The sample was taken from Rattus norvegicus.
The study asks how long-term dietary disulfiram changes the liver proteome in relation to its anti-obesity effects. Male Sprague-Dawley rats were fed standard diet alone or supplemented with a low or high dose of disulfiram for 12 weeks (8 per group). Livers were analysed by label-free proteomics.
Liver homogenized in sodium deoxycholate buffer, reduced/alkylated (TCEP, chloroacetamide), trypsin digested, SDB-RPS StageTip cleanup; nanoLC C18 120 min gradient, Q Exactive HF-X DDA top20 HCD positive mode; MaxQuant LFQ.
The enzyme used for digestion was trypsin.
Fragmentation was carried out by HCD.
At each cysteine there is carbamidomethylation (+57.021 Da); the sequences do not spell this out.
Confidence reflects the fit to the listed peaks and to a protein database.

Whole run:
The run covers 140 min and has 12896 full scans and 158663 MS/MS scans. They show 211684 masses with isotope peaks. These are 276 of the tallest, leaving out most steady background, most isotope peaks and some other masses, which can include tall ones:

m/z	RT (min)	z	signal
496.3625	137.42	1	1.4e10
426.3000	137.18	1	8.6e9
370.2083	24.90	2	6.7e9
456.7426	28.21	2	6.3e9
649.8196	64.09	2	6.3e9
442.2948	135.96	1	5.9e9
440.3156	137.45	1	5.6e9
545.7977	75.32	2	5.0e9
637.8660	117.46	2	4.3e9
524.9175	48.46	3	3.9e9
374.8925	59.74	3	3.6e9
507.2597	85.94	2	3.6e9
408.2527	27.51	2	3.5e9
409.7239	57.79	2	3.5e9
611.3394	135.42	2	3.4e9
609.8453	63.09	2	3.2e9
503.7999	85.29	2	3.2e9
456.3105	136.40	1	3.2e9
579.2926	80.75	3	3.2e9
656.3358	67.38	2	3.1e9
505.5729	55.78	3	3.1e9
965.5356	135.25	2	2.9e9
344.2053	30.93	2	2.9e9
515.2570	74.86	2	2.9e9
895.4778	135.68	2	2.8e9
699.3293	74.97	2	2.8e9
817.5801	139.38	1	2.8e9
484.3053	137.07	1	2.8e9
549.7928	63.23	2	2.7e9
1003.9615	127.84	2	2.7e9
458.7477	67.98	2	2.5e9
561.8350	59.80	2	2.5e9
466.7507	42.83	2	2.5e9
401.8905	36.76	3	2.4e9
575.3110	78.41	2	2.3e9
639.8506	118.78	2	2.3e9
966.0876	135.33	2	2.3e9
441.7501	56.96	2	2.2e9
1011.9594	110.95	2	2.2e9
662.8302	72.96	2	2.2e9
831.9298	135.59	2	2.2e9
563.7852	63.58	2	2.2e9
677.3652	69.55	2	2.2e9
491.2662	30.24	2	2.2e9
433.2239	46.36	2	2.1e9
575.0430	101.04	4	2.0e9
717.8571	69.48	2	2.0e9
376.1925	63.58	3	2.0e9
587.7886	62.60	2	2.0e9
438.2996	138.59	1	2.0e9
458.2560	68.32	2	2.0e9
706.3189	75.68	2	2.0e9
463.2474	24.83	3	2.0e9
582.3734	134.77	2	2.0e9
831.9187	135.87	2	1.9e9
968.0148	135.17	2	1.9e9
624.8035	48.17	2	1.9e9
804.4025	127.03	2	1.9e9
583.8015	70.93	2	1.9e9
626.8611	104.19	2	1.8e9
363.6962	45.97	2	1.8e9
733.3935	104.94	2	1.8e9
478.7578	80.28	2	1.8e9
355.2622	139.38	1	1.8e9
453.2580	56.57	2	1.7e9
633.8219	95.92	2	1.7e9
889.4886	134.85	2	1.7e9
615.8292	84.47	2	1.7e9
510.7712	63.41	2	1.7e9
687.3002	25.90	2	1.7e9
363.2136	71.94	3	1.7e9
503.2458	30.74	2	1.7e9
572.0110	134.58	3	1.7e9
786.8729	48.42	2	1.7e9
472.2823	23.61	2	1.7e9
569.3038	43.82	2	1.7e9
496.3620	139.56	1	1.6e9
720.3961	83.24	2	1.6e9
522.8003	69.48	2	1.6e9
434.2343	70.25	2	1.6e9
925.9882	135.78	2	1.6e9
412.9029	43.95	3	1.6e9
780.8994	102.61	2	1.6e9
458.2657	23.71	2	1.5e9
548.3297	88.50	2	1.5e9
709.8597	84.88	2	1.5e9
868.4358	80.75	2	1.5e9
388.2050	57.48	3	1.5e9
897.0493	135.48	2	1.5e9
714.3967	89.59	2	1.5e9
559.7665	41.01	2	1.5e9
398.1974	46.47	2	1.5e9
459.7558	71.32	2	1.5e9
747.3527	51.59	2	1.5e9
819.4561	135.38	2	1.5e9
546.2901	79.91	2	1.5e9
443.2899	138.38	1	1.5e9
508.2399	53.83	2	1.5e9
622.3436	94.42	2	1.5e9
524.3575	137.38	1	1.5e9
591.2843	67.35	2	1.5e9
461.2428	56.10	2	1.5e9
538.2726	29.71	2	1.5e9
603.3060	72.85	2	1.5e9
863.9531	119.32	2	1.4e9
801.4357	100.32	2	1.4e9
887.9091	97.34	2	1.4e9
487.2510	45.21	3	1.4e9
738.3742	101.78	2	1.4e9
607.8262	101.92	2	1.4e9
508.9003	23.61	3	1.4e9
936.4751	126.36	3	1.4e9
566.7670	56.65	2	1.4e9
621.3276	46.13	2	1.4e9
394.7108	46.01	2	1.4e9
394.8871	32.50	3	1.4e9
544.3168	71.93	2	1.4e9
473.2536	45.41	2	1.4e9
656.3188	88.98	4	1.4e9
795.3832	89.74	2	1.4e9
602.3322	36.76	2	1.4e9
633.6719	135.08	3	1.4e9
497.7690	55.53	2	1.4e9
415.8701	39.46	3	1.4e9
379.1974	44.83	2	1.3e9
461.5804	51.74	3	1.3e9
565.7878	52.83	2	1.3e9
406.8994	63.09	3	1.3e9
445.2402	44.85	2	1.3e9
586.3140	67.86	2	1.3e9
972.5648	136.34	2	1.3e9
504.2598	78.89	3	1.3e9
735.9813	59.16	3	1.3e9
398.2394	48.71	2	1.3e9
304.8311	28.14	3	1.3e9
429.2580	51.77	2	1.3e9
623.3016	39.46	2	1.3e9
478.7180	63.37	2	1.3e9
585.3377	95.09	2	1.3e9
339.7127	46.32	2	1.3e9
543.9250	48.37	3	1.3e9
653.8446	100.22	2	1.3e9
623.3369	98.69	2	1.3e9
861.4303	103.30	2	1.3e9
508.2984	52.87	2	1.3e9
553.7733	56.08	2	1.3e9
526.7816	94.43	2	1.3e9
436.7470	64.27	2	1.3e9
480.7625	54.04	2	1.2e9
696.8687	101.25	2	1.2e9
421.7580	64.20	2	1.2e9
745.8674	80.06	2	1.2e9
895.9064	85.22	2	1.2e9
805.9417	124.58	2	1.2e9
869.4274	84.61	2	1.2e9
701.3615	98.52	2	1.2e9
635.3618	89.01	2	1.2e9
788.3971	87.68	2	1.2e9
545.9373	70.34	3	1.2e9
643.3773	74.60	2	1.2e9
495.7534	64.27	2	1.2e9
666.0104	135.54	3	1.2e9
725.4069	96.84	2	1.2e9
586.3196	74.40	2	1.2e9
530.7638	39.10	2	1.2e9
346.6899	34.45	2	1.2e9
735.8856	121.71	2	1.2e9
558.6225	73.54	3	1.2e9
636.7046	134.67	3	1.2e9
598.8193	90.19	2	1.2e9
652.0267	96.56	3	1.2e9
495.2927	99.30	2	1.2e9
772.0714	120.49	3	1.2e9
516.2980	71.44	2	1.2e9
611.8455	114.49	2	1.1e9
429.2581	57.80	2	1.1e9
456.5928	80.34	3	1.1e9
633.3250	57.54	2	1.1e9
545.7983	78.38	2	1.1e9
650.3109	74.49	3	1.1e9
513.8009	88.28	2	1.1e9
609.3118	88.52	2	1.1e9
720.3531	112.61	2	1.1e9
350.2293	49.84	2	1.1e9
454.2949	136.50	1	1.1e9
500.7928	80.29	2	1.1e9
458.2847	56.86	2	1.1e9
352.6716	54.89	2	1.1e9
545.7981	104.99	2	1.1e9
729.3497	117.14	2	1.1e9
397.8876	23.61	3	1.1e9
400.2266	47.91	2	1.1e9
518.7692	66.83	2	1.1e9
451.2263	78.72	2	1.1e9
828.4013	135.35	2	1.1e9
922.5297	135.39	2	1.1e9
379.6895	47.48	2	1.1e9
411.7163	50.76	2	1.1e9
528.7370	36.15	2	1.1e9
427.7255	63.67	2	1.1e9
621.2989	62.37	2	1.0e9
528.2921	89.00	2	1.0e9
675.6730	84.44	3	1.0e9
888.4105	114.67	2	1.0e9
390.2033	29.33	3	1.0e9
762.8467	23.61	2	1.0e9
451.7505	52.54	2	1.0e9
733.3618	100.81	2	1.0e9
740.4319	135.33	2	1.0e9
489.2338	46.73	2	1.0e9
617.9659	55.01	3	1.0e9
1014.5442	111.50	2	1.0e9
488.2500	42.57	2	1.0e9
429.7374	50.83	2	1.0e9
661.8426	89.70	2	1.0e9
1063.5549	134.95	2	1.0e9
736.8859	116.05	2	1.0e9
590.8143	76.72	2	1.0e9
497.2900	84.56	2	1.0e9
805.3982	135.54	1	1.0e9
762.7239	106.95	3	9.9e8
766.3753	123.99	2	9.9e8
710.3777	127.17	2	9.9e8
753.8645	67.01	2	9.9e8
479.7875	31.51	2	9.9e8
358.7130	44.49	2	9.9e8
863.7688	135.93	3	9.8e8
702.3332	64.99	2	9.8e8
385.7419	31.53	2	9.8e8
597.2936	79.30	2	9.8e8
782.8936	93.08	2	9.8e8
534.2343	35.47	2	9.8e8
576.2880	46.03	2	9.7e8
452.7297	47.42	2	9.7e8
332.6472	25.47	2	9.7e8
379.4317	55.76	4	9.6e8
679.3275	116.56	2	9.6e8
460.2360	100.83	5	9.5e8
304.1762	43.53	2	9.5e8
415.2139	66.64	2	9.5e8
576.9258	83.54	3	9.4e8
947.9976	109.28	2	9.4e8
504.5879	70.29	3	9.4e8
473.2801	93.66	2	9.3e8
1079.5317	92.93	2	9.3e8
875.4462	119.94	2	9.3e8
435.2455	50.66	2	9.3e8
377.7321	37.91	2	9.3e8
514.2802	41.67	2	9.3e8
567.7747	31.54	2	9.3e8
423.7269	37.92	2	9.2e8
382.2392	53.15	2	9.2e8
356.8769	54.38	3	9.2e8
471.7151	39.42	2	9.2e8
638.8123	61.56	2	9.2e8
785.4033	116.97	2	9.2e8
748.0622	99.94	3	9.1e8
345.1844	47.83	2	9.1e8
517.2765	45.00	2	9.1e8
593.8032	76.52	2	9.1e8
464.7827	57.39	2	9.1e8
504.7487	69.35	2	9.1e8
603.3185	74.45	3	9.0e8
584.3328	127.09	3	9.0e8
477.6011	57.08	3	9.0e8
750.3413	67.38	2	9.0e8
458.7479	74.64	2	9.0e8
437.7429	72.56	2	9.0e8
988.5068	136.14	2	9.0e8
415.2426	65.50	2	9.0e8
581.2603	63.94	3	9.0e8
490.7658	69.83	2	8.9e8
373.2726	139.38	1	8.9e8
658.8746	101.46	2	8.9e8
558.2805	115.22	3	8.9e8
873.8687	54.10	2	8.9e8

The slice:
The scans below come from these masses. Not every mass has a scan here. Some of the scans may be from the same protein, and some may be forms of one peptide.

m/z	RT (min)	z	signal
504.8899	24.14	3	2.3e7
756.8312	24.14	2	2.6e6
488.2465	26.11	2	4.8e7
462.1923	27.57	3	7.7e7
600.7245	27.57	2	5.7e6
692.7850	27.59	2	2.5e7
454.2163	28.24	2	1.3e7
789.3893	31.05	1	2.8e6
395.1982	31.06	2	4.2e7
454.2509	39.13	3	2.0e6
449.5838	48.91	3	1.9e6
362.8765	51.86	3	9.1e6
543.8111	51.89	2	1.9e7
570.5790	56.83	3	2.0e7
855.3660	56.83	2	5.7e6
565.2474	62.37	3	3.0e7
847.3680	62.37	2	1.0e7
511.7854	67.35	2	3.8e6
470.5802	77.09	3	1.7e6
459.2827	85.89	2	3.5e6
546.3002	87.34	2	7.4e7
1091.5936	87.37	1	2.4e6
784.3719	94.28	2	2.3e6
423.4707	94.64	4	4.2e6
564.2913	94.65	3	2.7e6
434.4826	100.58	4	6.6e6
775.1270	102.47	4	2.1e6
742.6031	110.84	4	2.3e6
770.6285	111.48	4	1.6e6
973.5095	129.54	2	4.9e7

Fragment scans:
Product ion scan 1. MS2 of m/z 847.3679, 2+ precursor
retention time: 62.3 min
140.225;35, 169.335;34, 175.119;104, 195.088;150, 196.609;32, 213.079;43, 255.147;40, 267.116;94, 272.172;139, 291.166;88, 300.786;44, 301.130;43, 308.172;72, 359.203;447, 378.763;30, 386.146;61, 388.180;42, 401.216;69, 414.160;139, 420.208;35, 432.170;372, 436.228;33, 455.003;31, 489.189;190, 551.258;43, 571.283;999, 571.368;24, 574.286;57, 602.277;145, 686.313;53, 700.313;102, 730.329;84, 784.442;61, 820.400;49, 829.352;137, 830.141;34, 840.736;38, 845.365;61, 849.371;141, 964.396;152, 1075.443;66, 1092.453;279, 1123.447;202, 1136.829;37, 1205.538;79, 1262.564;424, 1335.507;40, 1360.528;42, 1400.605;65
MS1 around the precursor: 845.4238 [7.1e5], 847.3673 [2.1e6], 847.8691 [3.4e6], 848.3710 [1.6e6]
Ion assignments:
175.119  y1+ +R
272.172  y2+ +P
359.203  y3+ +S
571.283  y5+ +PD
686.313  y6+ +D
849.371  y7+ +Y
964.396  y8+ +D
1092.453  y9+ +Q
1205.538  y10+ +I
1262.564  y11+ +G
700.313  y12++ +H
432.170  b3+ +MYH
489.189  b4+ +G
602.277  b5+ +I
730.329  b6+ +Q
845.365  b7+ +D
1123.447  b9+ +YD
1335.507  b11+ +PD
255.147  y2-NH3+
1075.443  y9-NH3+
414.160  b3-H2O+
267.116  a2+
195.088  int. HG
301.130  int. YH
308.172  int. HGI
436.228  int. HGIQ
Best match: MYHGIQDYDPDSPR
Confidence: 99%
Also possible: n/a
Protein: Phytanoyl-CoA dioxygenase, peroxisomal (Phyh, P57093)

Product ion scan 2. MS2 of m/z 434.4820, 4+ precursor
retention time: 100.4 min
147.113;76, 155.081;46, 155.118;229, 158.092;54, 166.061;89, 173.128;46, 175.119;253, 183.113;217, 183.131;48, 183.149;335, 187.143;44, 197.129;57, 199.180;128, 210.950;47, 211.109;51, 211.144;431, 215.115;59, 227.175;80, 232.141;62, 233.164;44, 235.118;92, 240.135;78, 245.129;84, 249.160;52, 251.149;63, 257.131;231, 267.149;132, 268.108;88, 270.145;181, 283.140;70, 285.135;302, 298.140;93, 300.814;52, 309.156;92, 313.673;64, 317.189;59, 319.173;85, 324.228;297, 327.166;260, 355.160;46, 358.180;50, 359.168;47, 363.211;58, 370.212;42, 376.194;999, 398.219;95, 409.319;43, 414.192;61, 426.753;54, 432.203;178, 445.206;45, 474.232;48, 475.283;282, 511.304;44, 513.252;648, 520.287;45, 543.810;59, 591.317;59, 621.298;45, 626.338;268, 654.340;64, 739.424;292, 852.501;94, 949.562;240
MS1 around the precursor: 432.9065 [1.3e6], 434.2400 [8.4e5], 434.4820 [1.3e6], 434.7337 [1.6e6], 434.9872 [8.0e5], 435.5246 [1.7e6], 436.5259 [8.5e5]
Ion assignments:
175.119  y1+ +R
232.141  y2+ +G
319.173  y3+ +S
376.194  y4+ +G
513.252  y5+ +H
257.131  y5++
626.338  y6+ +I
313.673  y6++
739.424  y7+ +L
370.212  y7++
852.501  y8+ +L
426.753  y8++
949.562  y9+ +P
475.283  y9++
317.189  y9+++
543.810  y10++ +H
355.160  b4+
158.092  y1-NH3+
215.115  y2-NH3+
358.180  y4-H2O+
359.168  y4-NH3+
327.166  a4+
183.149  int. PL-CO
199.180  int. LL-CO
211.144  int. PL
227.175  int. LL
235.118  int. HP
251.149  int. IH
285.135  int. FH
298.140  int. D[Dehydrated]TV
324.228  int. PLL
432.203  int. FFH
445.206  int. D[Dehydrated]TVF
Best match: GD[Dehydrated]TVFFHPLLIHGSGR
Confidence: 55%
Also possible: GDT[Dehydrated]VFFHPLLIHGSGR (confidence 30%)
The site of the modification is ambiguous.
Protein: Phytanoyl-CoA dioxygenase, peroxisomal (Phyh, P57093)

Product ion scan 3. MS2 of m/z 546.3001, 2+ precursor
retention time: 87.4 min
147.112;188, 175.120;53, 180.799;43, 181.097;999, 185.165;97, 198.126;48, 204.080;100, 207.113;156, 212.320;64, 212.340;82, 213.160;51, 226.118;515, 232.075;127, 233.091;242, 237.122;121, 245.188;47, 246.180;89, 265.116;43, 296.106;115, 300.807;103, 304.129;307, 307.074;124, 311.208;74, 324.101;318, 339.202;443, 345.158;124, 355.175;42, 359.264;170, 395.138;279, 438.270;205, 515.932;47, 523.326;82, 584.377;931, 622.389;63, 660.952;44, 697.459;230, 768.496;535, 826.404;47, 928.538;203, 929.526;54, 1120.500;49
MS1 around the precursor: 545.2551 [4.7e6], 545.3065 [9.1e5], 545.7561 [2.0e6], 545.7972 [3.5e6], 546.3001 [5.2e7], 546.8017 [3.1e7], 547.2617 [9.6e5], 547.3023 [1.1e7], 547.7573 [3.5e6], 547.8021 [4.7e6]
Ion assignments:
147.112  y1+ +K
246.180  y2+ +V
359.264  y3+ +I
584.377  y5+ +PQ
697.459  y6+ +L
768.496  y7+ +A
324.101  b2+ +YC
395.138  b3+ +A
296.106  a2+
339.202  int. LPQ
345.158  int. CAL
438.270  int. PQIV
Best match: YCALPQIVK
Confidence: 99%
Also possible: n/a
Protein: Phytanoyl-CoA dioxygenase, peroxisomal (Phyh, P57093)

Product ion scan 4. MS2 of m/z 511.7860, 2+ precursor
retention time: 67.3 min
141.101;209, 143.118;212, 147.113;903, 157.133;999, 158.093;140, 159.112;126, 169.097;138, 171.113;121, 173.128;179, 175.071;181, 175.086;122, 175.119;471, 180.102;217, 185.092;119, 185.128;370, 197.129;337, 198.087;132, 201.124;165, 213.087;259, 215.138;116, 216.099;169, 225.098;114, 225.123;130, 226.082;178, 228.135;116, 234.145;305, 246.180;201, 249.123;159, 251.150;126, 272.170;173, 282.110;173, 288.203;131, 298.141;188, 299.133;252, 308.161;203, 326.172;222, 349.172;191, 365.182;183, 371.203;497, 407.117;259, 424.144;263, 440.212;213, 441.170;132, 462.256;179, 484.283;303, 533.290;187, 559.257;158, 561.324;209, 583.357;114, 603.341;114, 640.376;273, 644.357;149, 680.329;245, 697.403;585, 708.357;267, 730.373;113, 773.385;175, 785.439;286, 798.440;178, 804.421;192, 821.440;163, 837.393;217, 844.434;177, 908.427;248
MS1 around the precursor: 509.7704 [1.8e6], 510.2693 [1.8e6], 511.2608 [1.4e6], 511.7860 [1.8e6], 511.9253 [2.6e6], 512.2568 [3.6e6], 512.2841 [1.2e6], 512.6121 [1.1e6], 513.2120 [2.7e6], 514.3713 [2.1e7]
Ion assignments:
147.113  y1+ +K
234.145  y2+ +S
371.203  y3+ +H
484.283  y4+ +L
583.357  y5+ +V
640.376  y6+ +G
697.403  y7+ +G
798.440  y8+ +T
225.123  b2+ +[Gln->pyro-Glu]-QL
326.172  b3+ +T
440.212  b5+ +GG
308.161  b3-H2O+
365.182  b4-H2O+
197.129  a2+
198.087  int. TGG-H2O
216.099  int. TGG
Best match: [Gln->pyro-Glu]-QLTGGVLHSK
Confidence: 99%
Also possible: n/a
Protein: spleen exonuclease (Pld4, A6KBW2)

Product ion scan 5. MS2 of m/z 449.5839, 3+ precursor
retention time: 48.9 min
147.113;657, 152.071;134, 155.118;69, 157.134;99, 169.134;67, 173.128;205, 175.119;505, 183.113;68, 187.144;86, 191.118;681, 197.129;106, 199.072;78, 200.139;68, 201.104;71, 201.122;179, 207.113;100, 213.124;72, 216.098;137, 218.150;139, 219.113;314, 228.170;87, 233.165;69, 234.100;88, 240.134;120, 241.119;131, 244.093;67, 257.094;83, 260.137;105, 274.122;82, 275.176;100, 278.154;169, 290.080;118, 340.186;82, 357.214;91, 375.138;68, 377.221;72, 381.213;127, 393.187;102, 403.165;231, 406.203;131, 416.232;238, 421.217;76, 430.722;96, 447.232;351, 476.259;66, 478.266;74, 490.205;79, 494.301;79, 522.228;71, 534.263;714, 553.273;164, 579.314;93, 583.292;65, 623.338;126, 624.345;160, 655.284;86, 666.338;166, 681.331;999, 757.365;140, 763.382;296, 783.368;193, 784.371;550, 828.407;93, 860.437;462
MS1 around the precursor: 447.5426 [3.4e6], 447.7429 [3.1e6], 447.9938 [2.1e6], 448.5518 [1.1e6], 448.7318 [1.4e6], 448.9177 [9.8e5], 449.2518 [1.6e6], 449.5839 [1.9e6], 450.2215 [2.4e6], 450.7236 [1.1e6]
Ion assignments:
147.113  y1+ +K
278.154  y2+ +M
377.221  y3+ +V
478.266  y4+ +T
666.338  y6+ +GM
763.382  y7+ +P
860.437  y8+ +P
430.722  y8++
357.214  b3+ +KEV
240.134  b2-H2O+
241.119  b2-NH3+
340.186  b3-NH3+
476.259  b9-NH3++
583.292  int. PPGMTV
Best match: KEVKPPGMTVMK at M+2
Confidence: 90%
Also possible: n/a
Protein: Phytanoyl-CoA dioxygenase, peroxisomal (Phyh, P57093)

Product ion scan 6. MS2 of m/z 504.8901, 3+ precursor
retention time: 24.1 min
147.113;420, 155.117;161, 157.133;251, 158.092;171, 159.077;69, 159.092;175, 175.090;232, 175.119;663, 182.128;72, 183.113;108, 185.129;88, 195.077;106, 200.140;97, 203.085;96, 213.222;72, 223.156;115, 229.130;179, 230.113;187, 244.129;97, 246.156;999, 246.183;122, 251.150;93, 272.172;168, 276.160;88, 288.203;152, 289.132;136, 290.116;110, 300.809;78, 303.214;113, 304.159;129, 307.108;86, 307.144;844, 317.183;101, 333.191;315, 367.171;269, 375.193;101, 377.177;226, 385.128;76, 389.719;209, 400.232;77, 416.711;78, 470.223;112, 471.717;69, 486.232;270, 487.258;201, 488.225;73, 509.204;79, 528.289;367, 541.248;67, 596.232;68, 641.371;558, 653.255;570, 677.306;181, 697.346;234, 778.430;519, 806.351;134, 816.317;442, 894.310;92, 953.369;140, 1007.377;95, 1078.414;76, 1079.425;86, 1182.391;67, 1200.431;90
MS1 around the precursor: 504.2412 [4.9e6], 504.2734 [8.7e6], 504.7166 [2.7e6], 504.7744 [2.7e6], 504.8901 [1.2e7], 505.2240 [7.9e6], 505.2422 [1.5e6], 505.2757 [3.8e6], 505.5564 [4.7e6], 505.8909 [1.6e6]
Ion assignments:
147.113  y1+ +K
307.144  y2+ +C
509.204  y4+ +SD
596.232  y5+ +S
653.255  y6+ +G
816.317  y7+ +Y
953.369  y8+ +H
1200.431  y10+ +SC
200.140  b2+ +KA
697.346  b6+
289.132  y2-H2O+
290.116  y2-NH3+
182.128  b2-H2O+
183.113  b2-NH3+
385.128  int. SCH
Best match: KAISCHYGSSDCK
Confidence: 99%
Also possible: n/a
Protein: Phytanoyl-CoA dioxygenase, peroxisomal (Phyh, P57093)
Looks chimeric with: TQHIQQPR/2 at m/z 504.27, with y1+ 175.119, b2+ 230.113, y2+ 272.172, b3+ 367.171, y3+ 400.232, y4+ 528.289, y5+ 641.371, y6+ 778.430

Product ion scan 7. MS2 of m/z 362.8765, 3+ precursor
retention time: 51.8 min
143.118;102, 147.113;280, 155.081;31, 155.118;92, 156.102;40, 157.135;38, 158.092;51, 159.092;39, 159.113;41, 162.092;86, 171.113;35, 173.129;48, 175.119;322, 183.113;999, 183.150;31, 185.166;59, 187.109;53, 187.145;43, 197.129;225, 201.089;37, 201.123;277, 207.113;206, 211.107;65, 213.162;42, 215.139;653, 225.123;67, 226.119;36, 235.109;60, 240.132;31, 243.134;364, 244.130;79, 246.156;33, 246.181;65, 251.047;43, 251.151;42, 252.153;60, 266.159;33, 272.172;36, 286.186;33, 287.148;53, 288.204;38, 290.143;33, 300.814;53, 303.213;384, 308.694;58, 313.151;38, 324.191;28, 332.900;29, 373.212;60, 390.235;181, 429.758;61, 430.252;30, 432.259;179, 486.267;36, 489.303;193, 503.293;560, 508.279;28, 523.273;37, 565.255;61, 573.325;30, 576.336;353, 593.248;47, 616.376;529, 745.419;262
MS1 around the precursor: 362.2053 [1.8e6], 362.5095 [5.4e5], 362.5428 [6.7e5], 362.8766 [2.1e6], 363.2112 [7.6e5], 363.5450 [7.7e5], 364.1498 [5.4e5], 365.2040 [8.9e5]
Ion assignments:
175.119  y1+ +R
303.213  y2+ +K
432.259  y3+ +E
503.293  y4+ +A
252.153  y4++
616.376  y5+ +I
308.694  y5++
745.419  y6+ +E
373.212  y6++
429.758  y7++ +I
158.092  y1-NH3+
286.186  y2-NH3+
486.267  y4-NH3+
211.107  b2-H2O+
324.191  b3-H2O+
201.123  a2+
Best match: EVIEIAEKR
Confidence: 99%
Also possible: n/a
Protein: Phytanoyl-CoA dioxygenase, peroxisomal (Phyh, P57093)

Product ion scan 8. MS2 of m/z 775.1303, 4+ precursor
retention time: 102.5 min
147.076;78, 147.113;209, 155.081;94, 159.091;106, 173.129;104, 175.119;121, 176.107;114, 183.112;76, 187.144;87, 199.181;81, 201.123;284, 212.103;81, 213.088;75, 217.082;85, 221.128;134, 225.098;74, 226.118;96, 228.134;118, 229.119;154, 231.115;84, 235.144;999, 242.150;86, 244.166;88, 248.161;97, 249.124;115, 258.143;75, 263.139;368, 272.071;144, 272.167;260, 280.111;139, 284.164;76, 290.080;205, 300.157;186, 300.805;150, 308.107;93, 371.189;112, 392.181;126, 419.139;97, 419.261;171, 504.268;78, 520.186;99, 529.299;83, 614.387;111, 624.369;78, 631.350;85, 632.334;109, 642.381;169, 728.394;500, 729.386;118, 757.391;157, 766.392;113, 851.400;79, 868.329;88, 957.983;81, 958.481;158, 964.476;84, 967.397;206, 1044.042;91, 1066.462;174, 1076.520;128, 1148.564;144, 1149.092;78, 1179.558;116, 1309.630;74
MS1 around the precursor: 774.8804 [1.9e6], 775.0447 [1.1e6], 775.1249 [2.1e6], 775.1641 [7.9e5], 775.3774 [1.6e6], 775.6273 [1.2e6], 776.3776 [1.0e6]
Ion assignments:
147.113  y1+ +K
419.261  y4+ +SGK
728.394  y7+ +PPD
957.983  y17++
263.139  b2+ +YV
392.181  b3+ +E
235.144  a2+
958.481  y17++ iso1
Best match: YVECFTGPNIMAMHTM[Oxidation]LINKPPDSGKK at M+2
Confidence: 40%
Also possible: YVECFTGPNIM[Oxidation]AMHTMLINKPPDSGKK at M+2 (confidence 25%); YVECFTGPNIMAM[Oxidation]HTMLINKPPDSGKK at M+2 (confidence 25%)
The site of the modification is ambiguous.
Protein: Phytanoyl-CoA dioxygenase, peroxisomal (Phyh, P57093)

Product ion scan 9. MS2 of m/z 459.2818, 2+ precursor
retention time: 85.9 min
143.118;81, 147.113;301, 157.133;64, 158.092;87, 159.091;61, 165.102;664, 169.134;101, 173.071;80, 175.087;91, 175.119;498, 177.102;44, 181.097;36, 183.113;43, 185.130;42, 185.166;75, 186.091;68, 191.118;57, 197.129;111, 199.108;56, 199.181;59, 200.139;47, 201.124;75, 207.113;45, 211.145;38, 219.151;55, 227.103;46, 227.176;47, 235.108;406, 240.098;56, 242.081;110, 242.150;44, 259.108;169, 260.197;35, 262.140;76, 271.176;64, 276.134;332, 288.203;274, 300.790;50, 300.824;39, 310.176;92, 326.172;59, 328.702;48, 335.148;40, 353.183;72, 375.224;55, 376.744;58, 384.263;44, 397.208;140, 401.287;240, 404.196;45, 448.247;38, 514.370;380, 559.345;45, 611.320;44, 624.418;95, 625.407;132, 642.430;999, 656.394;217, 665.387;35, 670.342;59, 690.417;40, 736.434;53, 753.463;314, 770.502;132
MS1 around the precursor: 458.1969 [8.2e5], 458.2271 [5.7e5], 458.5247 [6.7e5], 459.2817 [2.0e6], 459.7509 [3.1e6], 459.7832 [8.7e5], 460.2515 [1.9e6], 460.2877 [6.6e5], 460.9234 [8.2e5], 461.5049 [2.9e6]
Ion assignments:
175.119  y1+ +R
288.203  y2+ +L
401.287  y3+ +L
514.370  y4+ +L
642.430  y5+ +Q
276.134  b2+ +FQ
404.196  b3+ +Q
158.092  y1-NH3+
271.176  y2-NH3+
384.263  y3-NH3+
625.407  y5-NH3+
753.463  y6-NH3+
259.108  b2-NH3+
199.181  int. LL-CO
227.176  int. LL
242.150  int. QL
Best match: FQQLLLR
Confidence: 99%
Also possible: n/a
Protein: spleen exonuclease (Pld4, A6KBW2)

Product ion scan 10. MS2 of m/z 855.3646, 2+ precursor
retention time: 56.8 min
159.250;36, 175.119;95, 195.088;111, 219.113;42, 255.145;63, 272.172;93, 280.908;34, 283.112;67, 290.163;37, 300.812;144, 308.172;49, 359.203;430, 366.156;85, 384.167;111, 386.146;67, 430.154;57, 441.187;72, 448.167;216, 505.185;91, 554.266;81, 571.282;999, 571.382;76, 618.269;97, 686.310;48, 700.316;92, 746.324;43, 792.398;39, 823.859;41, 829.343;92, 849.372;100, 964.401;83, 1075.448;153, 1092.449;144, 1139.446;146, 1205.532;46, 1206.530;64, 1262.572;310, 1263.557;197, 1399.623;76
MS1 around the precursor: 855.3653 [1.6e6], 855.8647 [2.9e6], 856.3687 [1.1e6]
Compared with scan 1, this peptide measures about 15.99 Da heavier. The peaks in common include that scan's y5+, y6+, y7+, y8+, y9+, y10+, y11+ and y12++. Shifted by that mass: that scan's b3+ to 448.167, b4+ to 505.185, b5+ to 618.269, b6+ to 746.324, b9+ to 1139.446.
Ion assignments:
175.119  y1+ +R
272.172  y2+ +P
359.203  y3+ +S
571.282  y5+ +PD
686.310  y6+ +D
849.372  y7+ +Y
964.401  y8+ +D
1092.449  y9+ +Q
1205.532  y10+ +I
1262.572  y11+ +G
1399.623  y12+ +H
700.316  y12++
448.167  b3+ +M[Oxidation]YH
505.185  b4+ +G
618.269  b5+ +I
746.324  b6+ +Q
1139.446  b9+ +DYD
255.145  y2-NH3+
384.167  b3-CH4SO+
430.154  b3-H2O+
441.187  b4-CH4SO+
1075.448  b9-CH4SO+
283.112  a2+
195.088  int. HG
308.172  int. HGI
1206.530  y10+ iso1
Best match: M[Oxidation]YHGIQDYDPDSPR
Confidence: 99%
Also possible: n/a
Protein: Phytanoyl-CoA dioxygenase, peroxisomal (Phyh, P57093)

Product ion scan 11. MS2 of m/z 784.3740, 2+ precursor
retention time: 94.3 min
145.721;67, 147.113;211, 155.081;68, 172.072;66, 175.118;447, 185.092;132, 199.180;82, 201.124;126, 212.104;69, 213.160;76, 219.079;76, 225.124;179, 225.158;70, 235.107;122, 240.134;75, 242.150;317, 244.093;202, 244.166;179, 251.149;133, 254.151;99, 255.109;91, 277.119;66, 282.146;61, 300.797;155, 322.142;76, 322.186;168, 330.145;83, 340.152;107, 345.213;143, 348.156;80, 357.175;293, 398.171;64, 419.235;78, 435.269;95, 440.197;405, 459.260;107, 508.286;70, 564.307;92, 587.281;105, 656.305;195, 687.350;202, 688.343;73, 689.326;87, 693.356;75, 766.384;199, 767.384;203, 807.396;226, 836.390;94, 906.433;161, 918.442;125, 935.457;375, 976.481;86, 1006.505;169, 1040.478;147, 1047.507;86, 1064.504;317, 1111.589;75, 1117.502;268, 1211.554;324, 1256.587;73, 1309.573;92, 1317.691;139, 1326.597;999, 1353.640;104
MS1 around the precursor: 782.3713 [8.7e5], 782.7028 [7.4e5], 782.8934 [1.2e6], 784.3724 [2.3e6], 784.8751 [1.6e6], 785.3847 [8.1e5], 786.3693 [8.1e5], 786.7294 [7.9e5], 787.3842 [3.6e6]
Ion assignments:
175.118  y1+ +R
322.186  y2+ +F
435.269  y3+ +L
564.307  y4+ +E
693.356  y5+ +E
807.396  y6+ +N
935.457  y7+ +Q
1064.504  y8+ +Q[Deamidated]
1211.554  y9+ +F
1326.597  y10+ +D
242.150  b2+ +IQ
357.175  b3+ +D
918.442  y7-NH3+
1309.573  y10-NH3+
225.124  b2-NH3+
340.152  b3-NH3+
244.093  int. QD
277.119  int. FQ[Deamidated]
Best match: IQDFQ[Deamidated]QNEELFR
Confidence: 99%
Also possible: n/a
Protein: Phytanoyl-CoA dioxygenase, peroxisomal (Phyh, P57093)

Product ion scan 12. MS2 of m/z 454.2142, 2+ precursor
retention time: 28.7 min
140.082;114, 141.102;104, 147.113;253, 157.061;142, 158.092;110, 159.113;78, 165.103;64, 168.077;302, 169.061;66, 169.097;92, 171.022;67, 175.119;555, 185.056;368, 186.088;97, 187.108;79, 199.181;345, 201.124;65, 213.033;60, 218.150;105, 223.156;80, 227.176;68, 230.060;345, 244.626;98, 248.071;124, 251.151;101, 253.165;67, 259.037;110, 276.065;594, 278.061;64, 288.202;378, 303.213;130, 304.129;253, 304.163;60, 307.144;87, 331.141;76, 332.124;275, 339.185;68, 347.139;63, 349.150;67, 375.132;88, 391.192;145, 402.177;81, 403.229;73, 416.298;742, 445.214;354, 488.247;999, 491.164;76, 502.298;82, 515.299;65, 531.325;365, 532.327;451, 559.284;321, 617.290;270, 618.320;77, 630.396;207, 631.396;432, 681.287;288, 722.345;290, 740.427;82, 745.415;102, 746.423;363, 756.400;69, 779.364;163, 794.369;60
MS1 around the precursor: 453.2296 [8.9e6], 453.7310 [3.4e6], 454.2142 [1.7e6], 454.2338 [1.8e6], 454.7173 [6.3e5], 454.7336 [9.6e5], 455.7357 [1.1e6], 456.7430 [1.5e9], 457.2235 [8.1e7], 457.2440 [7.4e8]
Ion assignments:
175.119  y1+ +R
304.163  y2+ +E
391.192  y3+ +S
488.247  y4+ +P
244.626  y4++
559.284  y5+ +A
722.345  y6+ +Y
779.364  y7+ +G
186.088  b2+ +QG
349.150  b3+ +Y
168.077  b2-H2O+
169.061  b2-NH3+
331.141  b3-H2O+
332.124  b3-NH3+
402.177  b4-H2O+
158.092  a2+
445.214  prec-H2O++
Best match: QGYAPSER
Confidence: 90%
Also possible: n/a
Protein: Phytanoyl-CoA dioxygenase, peroxisomal (Phyh, P57093)
Looks chimeric with: CDVDIRK/2 at m/z 453.23, with y1+ 147.113, b2+ 276.065, y2+ 303.213, b3+ 375.132, y3+ 416.298, y4+ 531.325, y5+ 630.396, y6+ 745.415

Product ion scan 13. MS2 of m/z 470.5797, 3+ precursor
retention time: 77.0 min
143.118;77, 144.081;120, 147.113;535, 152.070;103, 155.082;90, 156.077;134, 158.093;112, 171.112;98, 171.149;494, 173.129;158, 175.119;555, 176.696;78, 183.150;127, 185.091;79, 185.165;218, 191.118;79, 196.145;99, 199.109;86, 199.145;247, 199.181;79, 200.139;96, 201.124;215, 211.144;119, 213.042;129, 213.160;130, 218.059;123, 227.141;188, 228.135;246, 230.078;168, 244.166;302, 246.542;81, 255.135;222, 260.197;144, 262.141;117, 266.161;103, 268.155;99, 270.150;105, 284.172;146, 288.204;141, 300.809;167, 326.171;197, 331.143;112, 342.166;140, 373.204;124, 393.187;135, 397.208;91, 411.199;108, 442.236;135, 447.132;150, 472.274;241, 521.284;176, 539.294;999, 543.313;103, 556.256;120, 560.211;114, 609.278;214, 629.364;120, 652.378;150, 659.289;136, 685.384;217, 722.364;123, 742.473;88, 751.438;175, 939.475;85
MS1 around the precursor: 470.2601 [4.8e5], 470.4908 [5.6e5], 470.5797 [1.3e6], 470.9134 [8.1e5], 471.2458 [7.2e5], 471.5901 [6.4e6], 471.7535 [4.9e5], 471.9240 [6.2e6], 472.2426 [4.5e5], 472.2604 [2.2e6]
Ion assignments:
147.113  y1+ +K
284.172  y2+ +H
442.236  y4+ +GT
539.294  y5+ +P
270.150  y5++
652.378  y6+ +L
751.438  y7+ +V
230.078  b2+ +NN[Deamidated]
447.132  b4+ +GC
560.211  b5+ +L
659.289  b6+ +V
266.161  y2-H2O+
521.284  y5-H2O+
331.143  int. GCL
393.187  int. PGTH
Best match: NN[Deamidated]GCLVVLPGTHK
Confidence: 70%
Also possible: N[Deamidated]NGCLVVLPGTHK (confidence 30%)
The site of the modification is ambiguous.
Protein: Phytanoyl-CoA dioxygenase, peroxisomal (Phyh, P57093)

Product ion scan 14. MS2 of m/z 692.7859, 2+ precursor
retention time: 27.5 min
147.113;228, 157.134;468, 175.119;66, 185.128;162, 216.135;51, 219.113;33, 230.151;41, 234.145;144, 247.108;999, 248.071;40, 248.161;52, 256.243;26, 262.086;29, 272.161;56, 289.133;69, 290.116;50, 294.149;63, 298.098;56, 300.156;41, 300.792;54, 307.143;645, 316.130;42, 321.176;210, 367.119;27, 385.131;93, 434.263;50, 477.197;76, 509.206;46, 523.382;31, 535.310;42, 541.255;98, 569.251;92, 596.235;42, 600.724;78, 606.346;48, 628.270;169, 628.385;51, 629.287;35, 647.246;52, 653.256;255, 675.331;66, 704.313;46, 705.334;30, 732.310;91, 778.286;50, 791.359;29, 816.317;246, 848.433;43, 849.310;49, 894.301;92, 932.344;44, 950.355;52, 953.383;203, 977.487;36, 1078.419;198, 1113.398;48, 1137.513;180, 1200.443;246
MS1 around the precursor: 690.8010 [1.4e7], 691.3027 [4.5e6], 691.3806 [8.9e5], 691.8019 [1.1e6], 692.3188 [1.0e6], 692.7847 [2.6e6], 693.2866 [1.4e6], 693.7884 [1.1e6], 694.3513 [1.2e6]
Against scan 6, this peptide measures about 128.09 Da lighter. Shared peaks include that scan's y1+, y2+, y4+, y5+, y6+, y7+, y8+ and y10+. Moved by the same mass: scan 6's b6+ to 569.251 (b5+ here).
Ion assignments:
147.113  y1+ +K
307.143  y2+ +C
509.206  y4+ +SD
596.235  y5+ +S
653.256  y6+ +G
816.317  y7+ +Y
953.383  y8+ +H
477.197  y8++
1113.398  y9+ +C
1200.443  y10+ +S
600.724  y10++
185.128  b2+ +AI
272.161  b3+ +S
569.251  b5+ +CH
732.310  b6+ +Y
1078.419  b10+
289.133  y2-H2O+
290.116  y2-NH3+
157.134  a2+
541.255  a5+
248.071  int. SC
298.098  int. CH
367.119  int. SCH-H2O
385.131  int. SCH
Best match: AISCHYGSSDCK
Confidence: 99%
Also possible: n/a
Protein: Phytanoyl-CoA dioxygenase, peroxisomal (Phyh, P57093)

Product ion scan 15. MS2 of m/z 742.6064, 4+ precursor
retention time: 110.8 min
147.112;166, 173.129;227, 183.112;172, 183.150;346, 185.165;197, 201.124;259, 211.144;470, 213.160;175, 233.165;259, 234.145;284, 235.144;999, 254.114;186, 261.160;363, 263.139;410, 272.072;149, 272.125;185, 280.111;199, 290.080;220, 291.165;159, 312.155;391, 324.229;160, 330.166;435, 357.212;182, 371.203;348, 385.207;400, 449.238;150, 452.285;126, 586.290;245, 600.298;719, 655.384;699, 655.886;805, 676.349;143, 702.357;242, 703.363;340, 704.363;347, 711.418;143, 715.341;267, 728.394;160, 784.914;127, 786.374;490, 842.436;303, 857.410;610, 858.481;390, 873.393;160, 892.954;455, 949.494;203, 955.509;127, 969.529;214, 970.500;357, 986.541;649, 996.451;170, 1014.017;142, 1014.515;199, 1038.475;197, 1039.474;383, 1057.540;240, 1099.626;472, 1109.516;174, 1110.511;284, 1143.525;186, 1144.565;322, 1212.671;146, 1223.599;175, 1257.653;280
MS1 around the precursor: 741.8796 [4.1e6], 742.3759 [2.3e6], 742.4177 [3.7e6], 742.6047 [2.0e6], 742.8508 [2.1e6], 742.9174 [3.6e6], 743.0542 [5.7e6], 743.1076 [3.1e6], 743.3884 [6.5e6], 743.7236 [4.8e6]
Ion assignments:
147.112  y1+ +K
291.165  y3+ +SG
600.298  y6+ +PPD
728.394  y7+ +K
842.436  y8+ +N
263.139  b2+ +YV
235.144  a2+
Best match: YVECFTGPNIMAMHTM[Oxidation]LINKPPDSGK
Confidence: 40%
Also possible: YVECFTGPNIM[Oxidation]AMHTMLINKPPDSGK (confidence 30%); YVECFTGPNIMAM[Oxidation]HTMLINKPPDSGK (confidence 25%)
The site of the modification is ambiguous.
Protein: Phytanoyl-CoA dioxygenase, peroxisomal (Phyh, P57093)
Looks chimeric with: SSPLIQFNLLHSK/2 at m/z 742.42, with y2+ 234.145, b3+ 272.125, y3+ 371.203, b4+ 385.207, y6+ 711.418, y7+ 858.481, y8+ 986.541, y9+ 1099.626

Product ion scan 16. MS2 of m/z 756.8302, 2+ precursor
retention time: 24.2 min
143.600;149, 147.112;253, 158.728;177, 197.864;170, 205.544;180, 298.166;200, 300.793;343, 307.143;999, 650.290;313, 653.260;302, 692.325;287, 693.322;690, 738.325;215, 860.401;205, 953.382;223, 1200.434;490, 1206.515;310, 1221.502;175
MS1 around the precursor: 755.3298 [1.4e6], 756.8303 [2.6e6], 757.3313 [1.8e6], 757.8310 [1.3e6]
The same neutral mass as scan 6, at another charge and at about the same time. Recurring here: that scan's y1+, y2+, y6+, y8+ and y10+.
Ion assignments:
147.112  y1+ +K
307.143  y2+ +C
653.260  y6+
953.382  y8+ +HY
1200.434  y10+ +SC
860.401  b7+
1206.515  b11+
Best match: KAISCHYGSSDCK
Confidence: 90%
Also possible: n/a
Protein: Phytanoyl-CoA dioxygenase, peroxisomal (Phyh, P57093)

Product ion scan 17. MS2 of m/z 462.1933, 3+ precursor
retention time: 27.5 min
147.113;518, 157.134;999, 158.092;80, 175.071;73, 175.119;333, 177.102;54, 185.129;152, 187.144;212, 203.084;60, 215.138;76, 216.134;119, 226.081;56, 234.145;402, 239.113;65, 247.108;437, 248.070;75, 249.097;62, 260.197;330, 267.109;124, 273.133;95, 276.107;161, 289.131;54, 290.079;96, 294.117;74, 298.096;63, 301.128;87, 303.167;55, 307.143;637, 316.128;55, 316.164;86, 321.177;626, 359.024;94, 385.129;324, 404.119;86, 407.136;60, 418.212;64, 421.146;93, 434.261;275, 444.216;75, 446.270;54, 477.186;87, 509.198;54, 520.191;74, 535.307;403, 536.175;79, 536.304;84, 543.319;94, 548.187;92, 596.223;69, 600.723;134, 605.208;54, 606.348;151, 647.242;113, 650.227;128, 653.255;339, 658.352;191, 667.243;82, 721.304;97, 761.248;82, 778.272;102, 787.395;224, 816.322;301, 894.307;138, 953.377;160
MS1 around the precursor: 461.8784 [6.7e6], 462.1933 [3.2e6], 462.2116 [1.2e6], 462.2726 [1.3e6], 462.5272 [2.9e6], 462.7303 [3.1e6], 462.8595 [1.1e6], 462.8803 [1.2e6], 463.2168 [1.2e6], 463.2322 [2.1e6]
The same neutral mass as scan 14, in a different charge state and at about the same time. Recurring here: that scan's y1+, y2+, y4+, y6+, y7+, y8+, y8++ and y10++.
Ion assignments:
147.113  y1+ +K
307.143  y2+ +C
509.198  y4+ +SD
653.255  y6+ +GS
816.322  y7+ +Y
953.377  y8+ +H
477.186  y8++
600.723  y10++ +SC
185.129  b2+ +AI
289.131  y2-H2O+
157.134  a2+
385.129  int. SCH
548.187  int. SCHY
Best match: AISCHYGSSDCK
Confidence: 99%
Also possible: n/a
Protein: Phytanoyl-CoA dioxygenase, peroxisomal (Phyh, P57093)

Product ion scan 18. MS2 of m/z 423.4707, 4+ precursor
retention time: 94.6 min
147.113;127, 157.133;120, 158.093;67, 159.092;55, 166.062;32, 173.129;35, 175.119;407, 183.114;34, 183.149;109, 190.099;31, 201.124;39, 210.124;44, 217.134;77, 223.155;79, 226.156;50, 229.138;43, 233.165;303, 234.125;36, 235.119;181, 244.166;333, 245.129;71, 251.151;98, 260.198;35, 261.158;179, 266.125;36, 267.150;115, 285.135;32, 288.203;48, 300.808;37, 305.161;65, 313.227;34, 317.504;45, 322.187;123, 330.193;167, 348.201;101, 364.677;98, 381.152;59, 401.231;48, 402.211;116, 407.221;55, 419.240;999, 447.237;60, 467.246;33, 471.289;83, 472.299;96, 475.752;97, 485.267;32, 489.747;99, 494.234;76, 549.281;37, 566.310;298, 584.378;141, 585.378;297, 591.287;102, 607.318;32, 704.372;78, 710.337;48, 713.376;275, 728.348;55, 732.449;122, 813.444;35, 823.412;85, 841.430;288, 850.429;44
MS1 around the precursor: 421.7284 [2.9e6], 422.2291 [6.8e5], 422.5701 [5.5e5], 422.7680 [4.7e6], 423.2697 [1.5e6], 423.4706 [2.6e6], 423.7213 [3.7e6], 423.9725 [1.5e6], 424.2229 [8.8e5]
Ion assignments:
175.119  y1+ +R
322.187  y2+ +F
419.240  y3+ +P
210.124  y3++
566.310  y4+ +F
713.376  y5+ +F
850.429  y6+ +H
235.119  b2+ +HP
348.201  b3+ +L
485.267  b4+ +H
728.348  b6+ +QD
364.677  b6++
841.430  b7+ +L
489.747  b8++ +H
158.093  y1-NH3+
305.161  y2-NH3+
401.231  y3-H2O+
402.211  y3-NH3+
549.281  y4-NH3+
330.193  b3-H2O+
467.246  b4-H2O+
234.125  b4-H2O++
710.337  b6-H2O+
823.412  b7-H2O+
217.134  int. FP-CO
223.155  int. LH-CO
245.129  int. FP
251.151  int. LH
266.125  int. HQ
285.135  int. HF
381.152  int. HQD
494.234  int. LHQD
591.287  int. PLHQD
704.372  int. PLHQDL
Best match: HPLHQDLHFFPFR
Confidence: 99%
Also possible: n/a
Protein: Phytanoyl-CoA dioxygenase, peroxisomal (Phyh, P57093)

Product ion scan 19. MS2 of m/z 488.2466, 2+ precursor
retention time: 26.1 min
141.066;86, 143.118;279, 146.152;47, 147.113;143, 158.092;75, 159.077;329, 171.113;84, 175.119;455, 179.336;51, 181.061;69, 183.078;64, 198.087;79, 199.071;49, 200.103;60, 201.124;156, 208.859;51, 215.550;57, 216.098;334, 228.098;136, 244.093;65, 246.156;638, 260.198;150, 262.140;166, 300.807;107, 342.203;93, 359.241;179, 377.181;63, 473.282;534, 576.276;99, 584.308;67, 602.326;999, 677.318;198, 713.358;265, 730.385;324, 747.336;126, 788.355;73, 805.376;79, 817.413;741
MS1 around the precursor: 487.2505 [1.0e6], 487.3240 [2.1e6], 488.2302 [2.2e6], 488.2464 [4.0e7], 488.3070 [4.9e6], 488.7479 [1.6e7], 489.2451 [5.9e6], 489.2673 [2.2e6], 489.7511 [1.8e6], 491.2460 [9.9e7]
Ion assignments:
175.119  y1+ +R
246.156  y2+ +A
359.241  y3+ +I
473.282  y4+ +N
602.326  y5+ +E
730.385  y6+ +Q
817.413  y7+ +S
159.077  b2+ +GT
158.092  y1-NH3+
713.358  y6-NH3+
141.066  b2-H2O+
228.098  b3-H2O+
198.087  int. SQ-H2O
216.098  int. SQ
244.093  int. EN
Best match: GTSQENIAR
Confidence: 99%
Also possible: n/a
Protein: Phytanoyl-CoA dioxygenase, peroxisomal (Phyh, P57093)

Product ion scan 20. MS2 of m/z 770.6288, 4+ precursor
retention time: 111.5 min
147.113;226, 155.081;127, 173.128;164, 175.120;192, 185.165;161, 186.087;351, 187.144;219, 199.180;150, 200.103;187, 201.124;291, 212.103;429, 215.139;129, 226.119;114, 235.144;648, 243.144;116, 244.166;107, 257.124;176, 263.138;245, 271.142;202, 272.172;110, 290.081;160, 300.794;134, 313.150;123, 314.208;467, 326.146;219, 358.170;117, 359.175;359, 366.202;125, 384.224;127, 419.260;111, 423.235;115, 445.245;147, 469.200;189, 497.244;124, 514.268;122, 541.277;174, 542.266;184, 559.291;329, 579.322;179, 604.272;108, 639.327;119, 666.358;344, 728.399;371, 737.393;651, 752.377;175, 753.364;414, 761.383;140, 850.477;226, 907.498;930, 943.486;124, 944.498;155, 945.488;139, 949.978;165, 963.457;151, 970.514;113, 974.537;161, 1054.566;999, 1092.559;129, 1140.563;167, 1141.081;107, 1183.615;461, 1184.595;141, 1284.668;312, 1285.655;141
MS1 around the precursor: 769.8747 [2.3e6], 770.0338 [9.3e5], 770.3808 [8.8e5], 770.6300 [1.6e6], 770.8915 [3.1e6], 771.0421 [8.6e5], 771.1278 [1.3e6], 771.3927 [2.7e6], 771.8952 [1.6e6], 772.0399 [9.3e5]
Ion assignments:
147.113  y1+ +K
419.260  y4+ +SGK
728.399  y7+ +PPD
970.514  y9+ +NK
949.978  y17++
263.138  b2+ +YV
235.144  a2+
Best match: YVECFTGPNIMAMHTMLINKPPDSGKK
Confidence: 60%
Also possible: n/a
Protein: Phytanoyl-CoA dioxygenase, peroxisomal (Phyh, P57093), if the peptide is right
Looks chimeric with: ANATEFGLASGVFTR/2 at m/z 770.89, with y1+ 175.120, b2+ 186.087, b3+ 257.124, b4+ 358.170, y3+ 423.235, y5+ 579.322, y6+ 666.358, y7+ 737.393, y8+ 850.477, y9+ 907.498, y10+ 1054.566

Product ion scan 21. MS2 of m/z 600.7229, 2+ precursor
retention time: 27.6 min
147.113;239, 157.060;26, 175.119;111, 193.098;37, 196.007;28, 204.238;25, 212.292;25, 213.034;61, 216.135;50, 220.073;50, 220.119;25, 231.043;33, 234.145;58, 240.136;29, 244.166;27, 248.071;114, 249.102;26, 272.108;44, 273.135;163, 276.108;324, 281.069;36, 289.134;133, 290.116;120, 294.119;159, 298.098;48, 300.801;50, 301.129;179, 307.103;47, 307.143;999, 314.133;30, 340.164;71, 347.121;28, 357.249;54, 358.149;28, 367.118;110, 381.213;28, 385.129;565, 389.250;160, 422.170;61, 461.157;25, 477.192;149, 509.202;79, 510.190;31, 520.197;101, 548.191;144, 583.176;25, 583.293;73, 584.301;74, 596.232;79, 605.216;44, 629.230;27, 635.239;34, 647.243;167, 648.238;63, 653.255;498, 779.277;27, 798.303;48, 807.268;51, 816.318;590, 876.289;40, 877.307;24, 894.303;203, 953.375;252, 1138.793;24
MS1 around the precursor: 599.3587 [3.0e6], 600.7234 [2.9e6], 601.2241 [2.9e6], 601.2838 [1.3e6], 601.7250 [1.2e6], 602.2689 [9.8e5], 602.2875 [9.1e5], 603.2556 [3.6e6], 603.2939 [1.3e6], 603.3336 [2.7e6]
Compared with scan 14, the neutral mass is about 184.13 Da lighter. The two peak together, so the shorter may have broken off the longer in the ion source. Shared peaks include scan 14's y1+, y2+, y4+, y5+, y6+, y7+, y8+ and y8++. Moved by the same mass: that scan's b5+ to 385.129 (b3+ here), b6+ to 548.191 (b4+ here), b10+ to 894.303 (b8+ here).
Ion assignments:
147.113  y1+ +K
307.143  y2+ +C
422.170  y3+ +D
509.202  y4+ +S
596.232  y5+ +S
653.255  y6+ +G
816.318  y7+ +Y
953.375  y8+ +H
477.192  y8++
248.071  b2+ +SC
385.129  b3+ +H
548.191  b4+ +Y
605.216  b5+ +G
779.277  b7+ +SS
894.303  b8+ +D
289.134  y2-H2O+
290.116  y2-NH3+
635.239  y6-H2O+
798.303  y7-H2O+
367.118  b3-H2O+
876.289  b8-H2O+
220.073  a2+
520.197  a4+
273.135  int. HY-CO
298.098  int. CH
301.129  int. HY
347.121  int. GSSD
358.149  int. HYG
461.157  int. CHY
Best match: SCHYGSSDCK
Confidence: 99%
Also possible: n/a
Protein: Phytanoyl-CoA dioxygenase, peroxisomal (Phyh, P57093)

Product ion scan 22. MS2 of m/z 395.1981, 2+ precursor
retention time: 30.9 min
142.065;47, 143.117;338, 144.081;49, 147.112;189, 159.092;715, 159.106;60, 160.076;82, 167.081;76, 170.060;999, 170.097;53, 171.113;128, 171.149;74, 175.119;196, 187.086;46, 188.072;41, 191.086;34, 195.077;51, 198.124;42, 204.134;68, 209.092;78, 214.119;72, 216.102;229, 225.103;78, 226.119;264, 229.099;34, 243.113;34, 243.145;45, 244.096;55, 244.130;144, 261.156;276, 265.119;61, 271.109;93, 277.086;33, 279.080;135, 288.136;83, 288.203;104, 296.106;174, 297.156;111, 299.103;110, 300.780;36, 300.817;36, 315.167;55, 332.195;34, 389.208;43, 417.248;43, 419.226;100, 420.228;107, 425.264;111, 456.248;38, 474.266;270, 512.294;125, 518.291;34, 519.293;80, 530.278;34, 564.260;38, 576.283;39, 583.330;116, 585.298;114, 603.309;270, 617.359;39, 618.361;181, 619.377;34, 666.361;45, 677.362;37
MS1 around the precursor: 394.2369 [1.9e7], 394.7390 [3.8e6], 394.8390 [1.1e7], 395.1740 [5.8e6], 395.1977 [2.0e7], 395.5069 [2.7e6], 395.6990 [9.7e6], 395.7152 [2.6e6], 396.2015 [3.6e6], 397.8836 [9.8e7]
Ion assignments:
147.112  y1+ +K
261.156  y2+ +N
417.248  y4+ +GV
474.266  y5+ +G
603.309  y6+ +E
243.145  y2-H2O+
244.130  y2-NH3+
585.298  y6-H2O+
288.136  a2+
214.119  int. GGV
159.092  immonium W
Best match: WEGGVNK
Confidence: 99%
Also possible: n/a
Protein: Phytanoyl-CoA dioxygenase, peroxisomal (Phyh, P57093)
Looks chimeric with: AVVVSGAGK/2 at m/z 394.24, with b2+ 171.113, y2+ 204.134, y4+ 332.195, y5+ 419.226, y6+ 518.291, y7+ 617.359

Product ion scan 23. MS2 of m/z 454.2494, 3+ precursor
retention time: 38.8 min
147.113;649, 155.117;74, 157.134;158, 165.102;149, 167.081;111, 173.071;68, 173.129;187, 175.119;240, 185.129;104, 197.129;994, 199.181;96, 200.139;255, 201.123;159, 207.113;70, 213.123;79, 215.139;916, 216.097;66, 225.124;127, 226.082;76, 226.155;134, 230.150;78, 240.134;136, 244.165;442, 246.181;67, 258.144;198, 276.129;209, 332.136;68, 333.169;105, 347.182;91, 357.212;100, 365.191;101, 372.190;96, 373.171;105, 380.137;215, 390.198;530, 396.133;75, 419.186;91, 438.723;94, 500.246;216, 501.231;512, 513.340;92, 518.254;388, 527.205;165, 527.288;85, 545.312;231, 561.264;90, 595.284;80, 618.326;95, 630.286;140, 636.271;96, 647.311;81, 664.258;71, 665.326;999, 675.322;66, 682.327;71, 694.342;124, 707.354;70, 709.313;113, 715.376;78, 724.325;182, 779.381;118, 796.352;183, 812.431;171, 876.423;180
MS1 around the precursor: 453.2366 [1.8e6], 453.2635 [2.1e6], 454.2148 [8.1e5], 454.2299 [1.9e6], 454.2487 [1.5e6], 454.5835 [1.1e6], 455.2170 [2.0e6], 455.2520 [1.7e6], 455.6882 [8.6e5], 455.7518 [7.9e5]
Ion assignments:
147.113  y1+ +K
682.327  y6+
779.381  y7+ +P
390.198  y7++
876.423  y8+ +P
438.723  y8++
258.144  b2+ +KE
357.212  b3+ +V
618.326  y6-CH4SO+
715.376  y7-CH4SO+
812.431  y8-CH4SO+
240.134  b2-H2O+
230.150  a2+
Best match: KEVKPPGM[Oxidation]TVMK
Confidence: 50%
Also possible: KEVKPPGMTVM[Oxidation]K (confidence 45%)
The site of the modification is ambiguous.
Protein: Phytanoyl-CoA dioxygenase, peroxisomal (Phyh, P57093)

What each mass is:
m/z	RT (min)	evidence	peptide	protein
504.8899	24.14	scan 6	KAISCHYGSSDCK	Phyh
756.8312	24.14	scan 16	KAISCHYGSSDCK	Phyh
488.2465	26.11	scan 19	GTSQENIAR	Phyh
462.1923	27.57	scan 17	AISCHYGSSDCK	Phyh
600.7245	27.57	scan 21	SCHYGSSDCK	Phyh
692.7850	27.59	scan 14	AISCHYGSSDCK	Phyh
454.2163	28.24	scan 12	QGYAPSER	Phyh
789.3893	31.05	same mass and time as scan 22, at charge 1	WEGGVNK	Phyh
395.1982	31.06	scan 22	WEGGVNK	Phyh
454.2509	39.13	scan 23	KEVKPPGM[Oxidation]TVMK (site uncertain)	Phyh
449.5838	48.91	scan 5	KEVKPPGMTVMK at M+2	Phyh
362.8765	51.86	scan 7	EVIEIAEKR	Phyh
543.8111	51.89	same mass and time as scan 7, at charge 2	EVIEIAEKR	Phyh
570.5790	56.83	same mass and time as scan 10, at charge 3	M[Oxidation]YHGIQDYDPDSPR	Phyh
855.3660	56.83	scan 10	M[Oxidation]YHGIQDYDPDSPR	Phyh
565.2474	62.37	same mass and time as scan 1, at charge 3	MYHGIQDYDPDSPR	Phyh
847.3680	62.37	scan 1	MYHGIQDYDPDSPR	Phyh
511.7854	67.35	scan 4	[Gln->pyro-Glu]-QLTGGVLHSK	Pld4
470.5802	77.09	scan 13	NN[Deamidated]GCLVVLPGTHK (site uncertain)	Phyh
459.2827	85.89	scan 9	FQQLLLR	Pld4
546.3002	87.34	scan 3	YCALPQIVK	Phyh
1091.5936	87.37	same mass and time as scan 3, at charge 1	YCALPQIVK	Phyh
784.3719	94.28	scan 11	IQDFQ[Deamidated]QNEELFR	Phyh
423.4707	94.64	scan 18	HPLHQDLHFFPFR	Phyh
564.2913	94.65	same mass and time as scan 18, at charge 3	HPLHQDLHFFPFR	Phyh
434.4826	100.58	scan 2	GD[Dehydrated]TVFFHPLLIHGSGR (site uncertain)	Phyh
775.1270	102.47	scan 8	YVECFTGPNIMAMHTM[Oxidation]LINKPPDSGKK at M+2 (site uncertain)	Phyh
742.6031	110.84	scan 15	YVECFTGPNIMAMHTM[Oxidation]LINKPPDSGK (site uncertain)	Phyh
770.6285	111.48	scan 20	YVECFTGPNIMAMHTMLINKPPDSGKK (uncertain)	Phyh, if the peptide is right
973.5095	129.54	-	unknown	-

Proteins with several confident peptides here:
- Scans 1, 2, 3, 5, 6, 7, 8, 10, 11, 12, 13, 14, 15, 16, 17, 18, 19, 21, 22 and 23: 16 peptides of Phytanoyl-CoA dioxygenase, peroxisomal (Phyh, P57093). These scans cover residues 91-102, 109-116, 121-168, 172-184, 202-214, 225-245, 253-268, 276-288 and 294-311 of its 338 residues. Scan 20 may belong here too.
- Scans 4 and 9: 2 peptides of spleen exonuclease (Pld4, A6KBW2). These scans cover residues 188-194 and 231-240 of its 529 residues.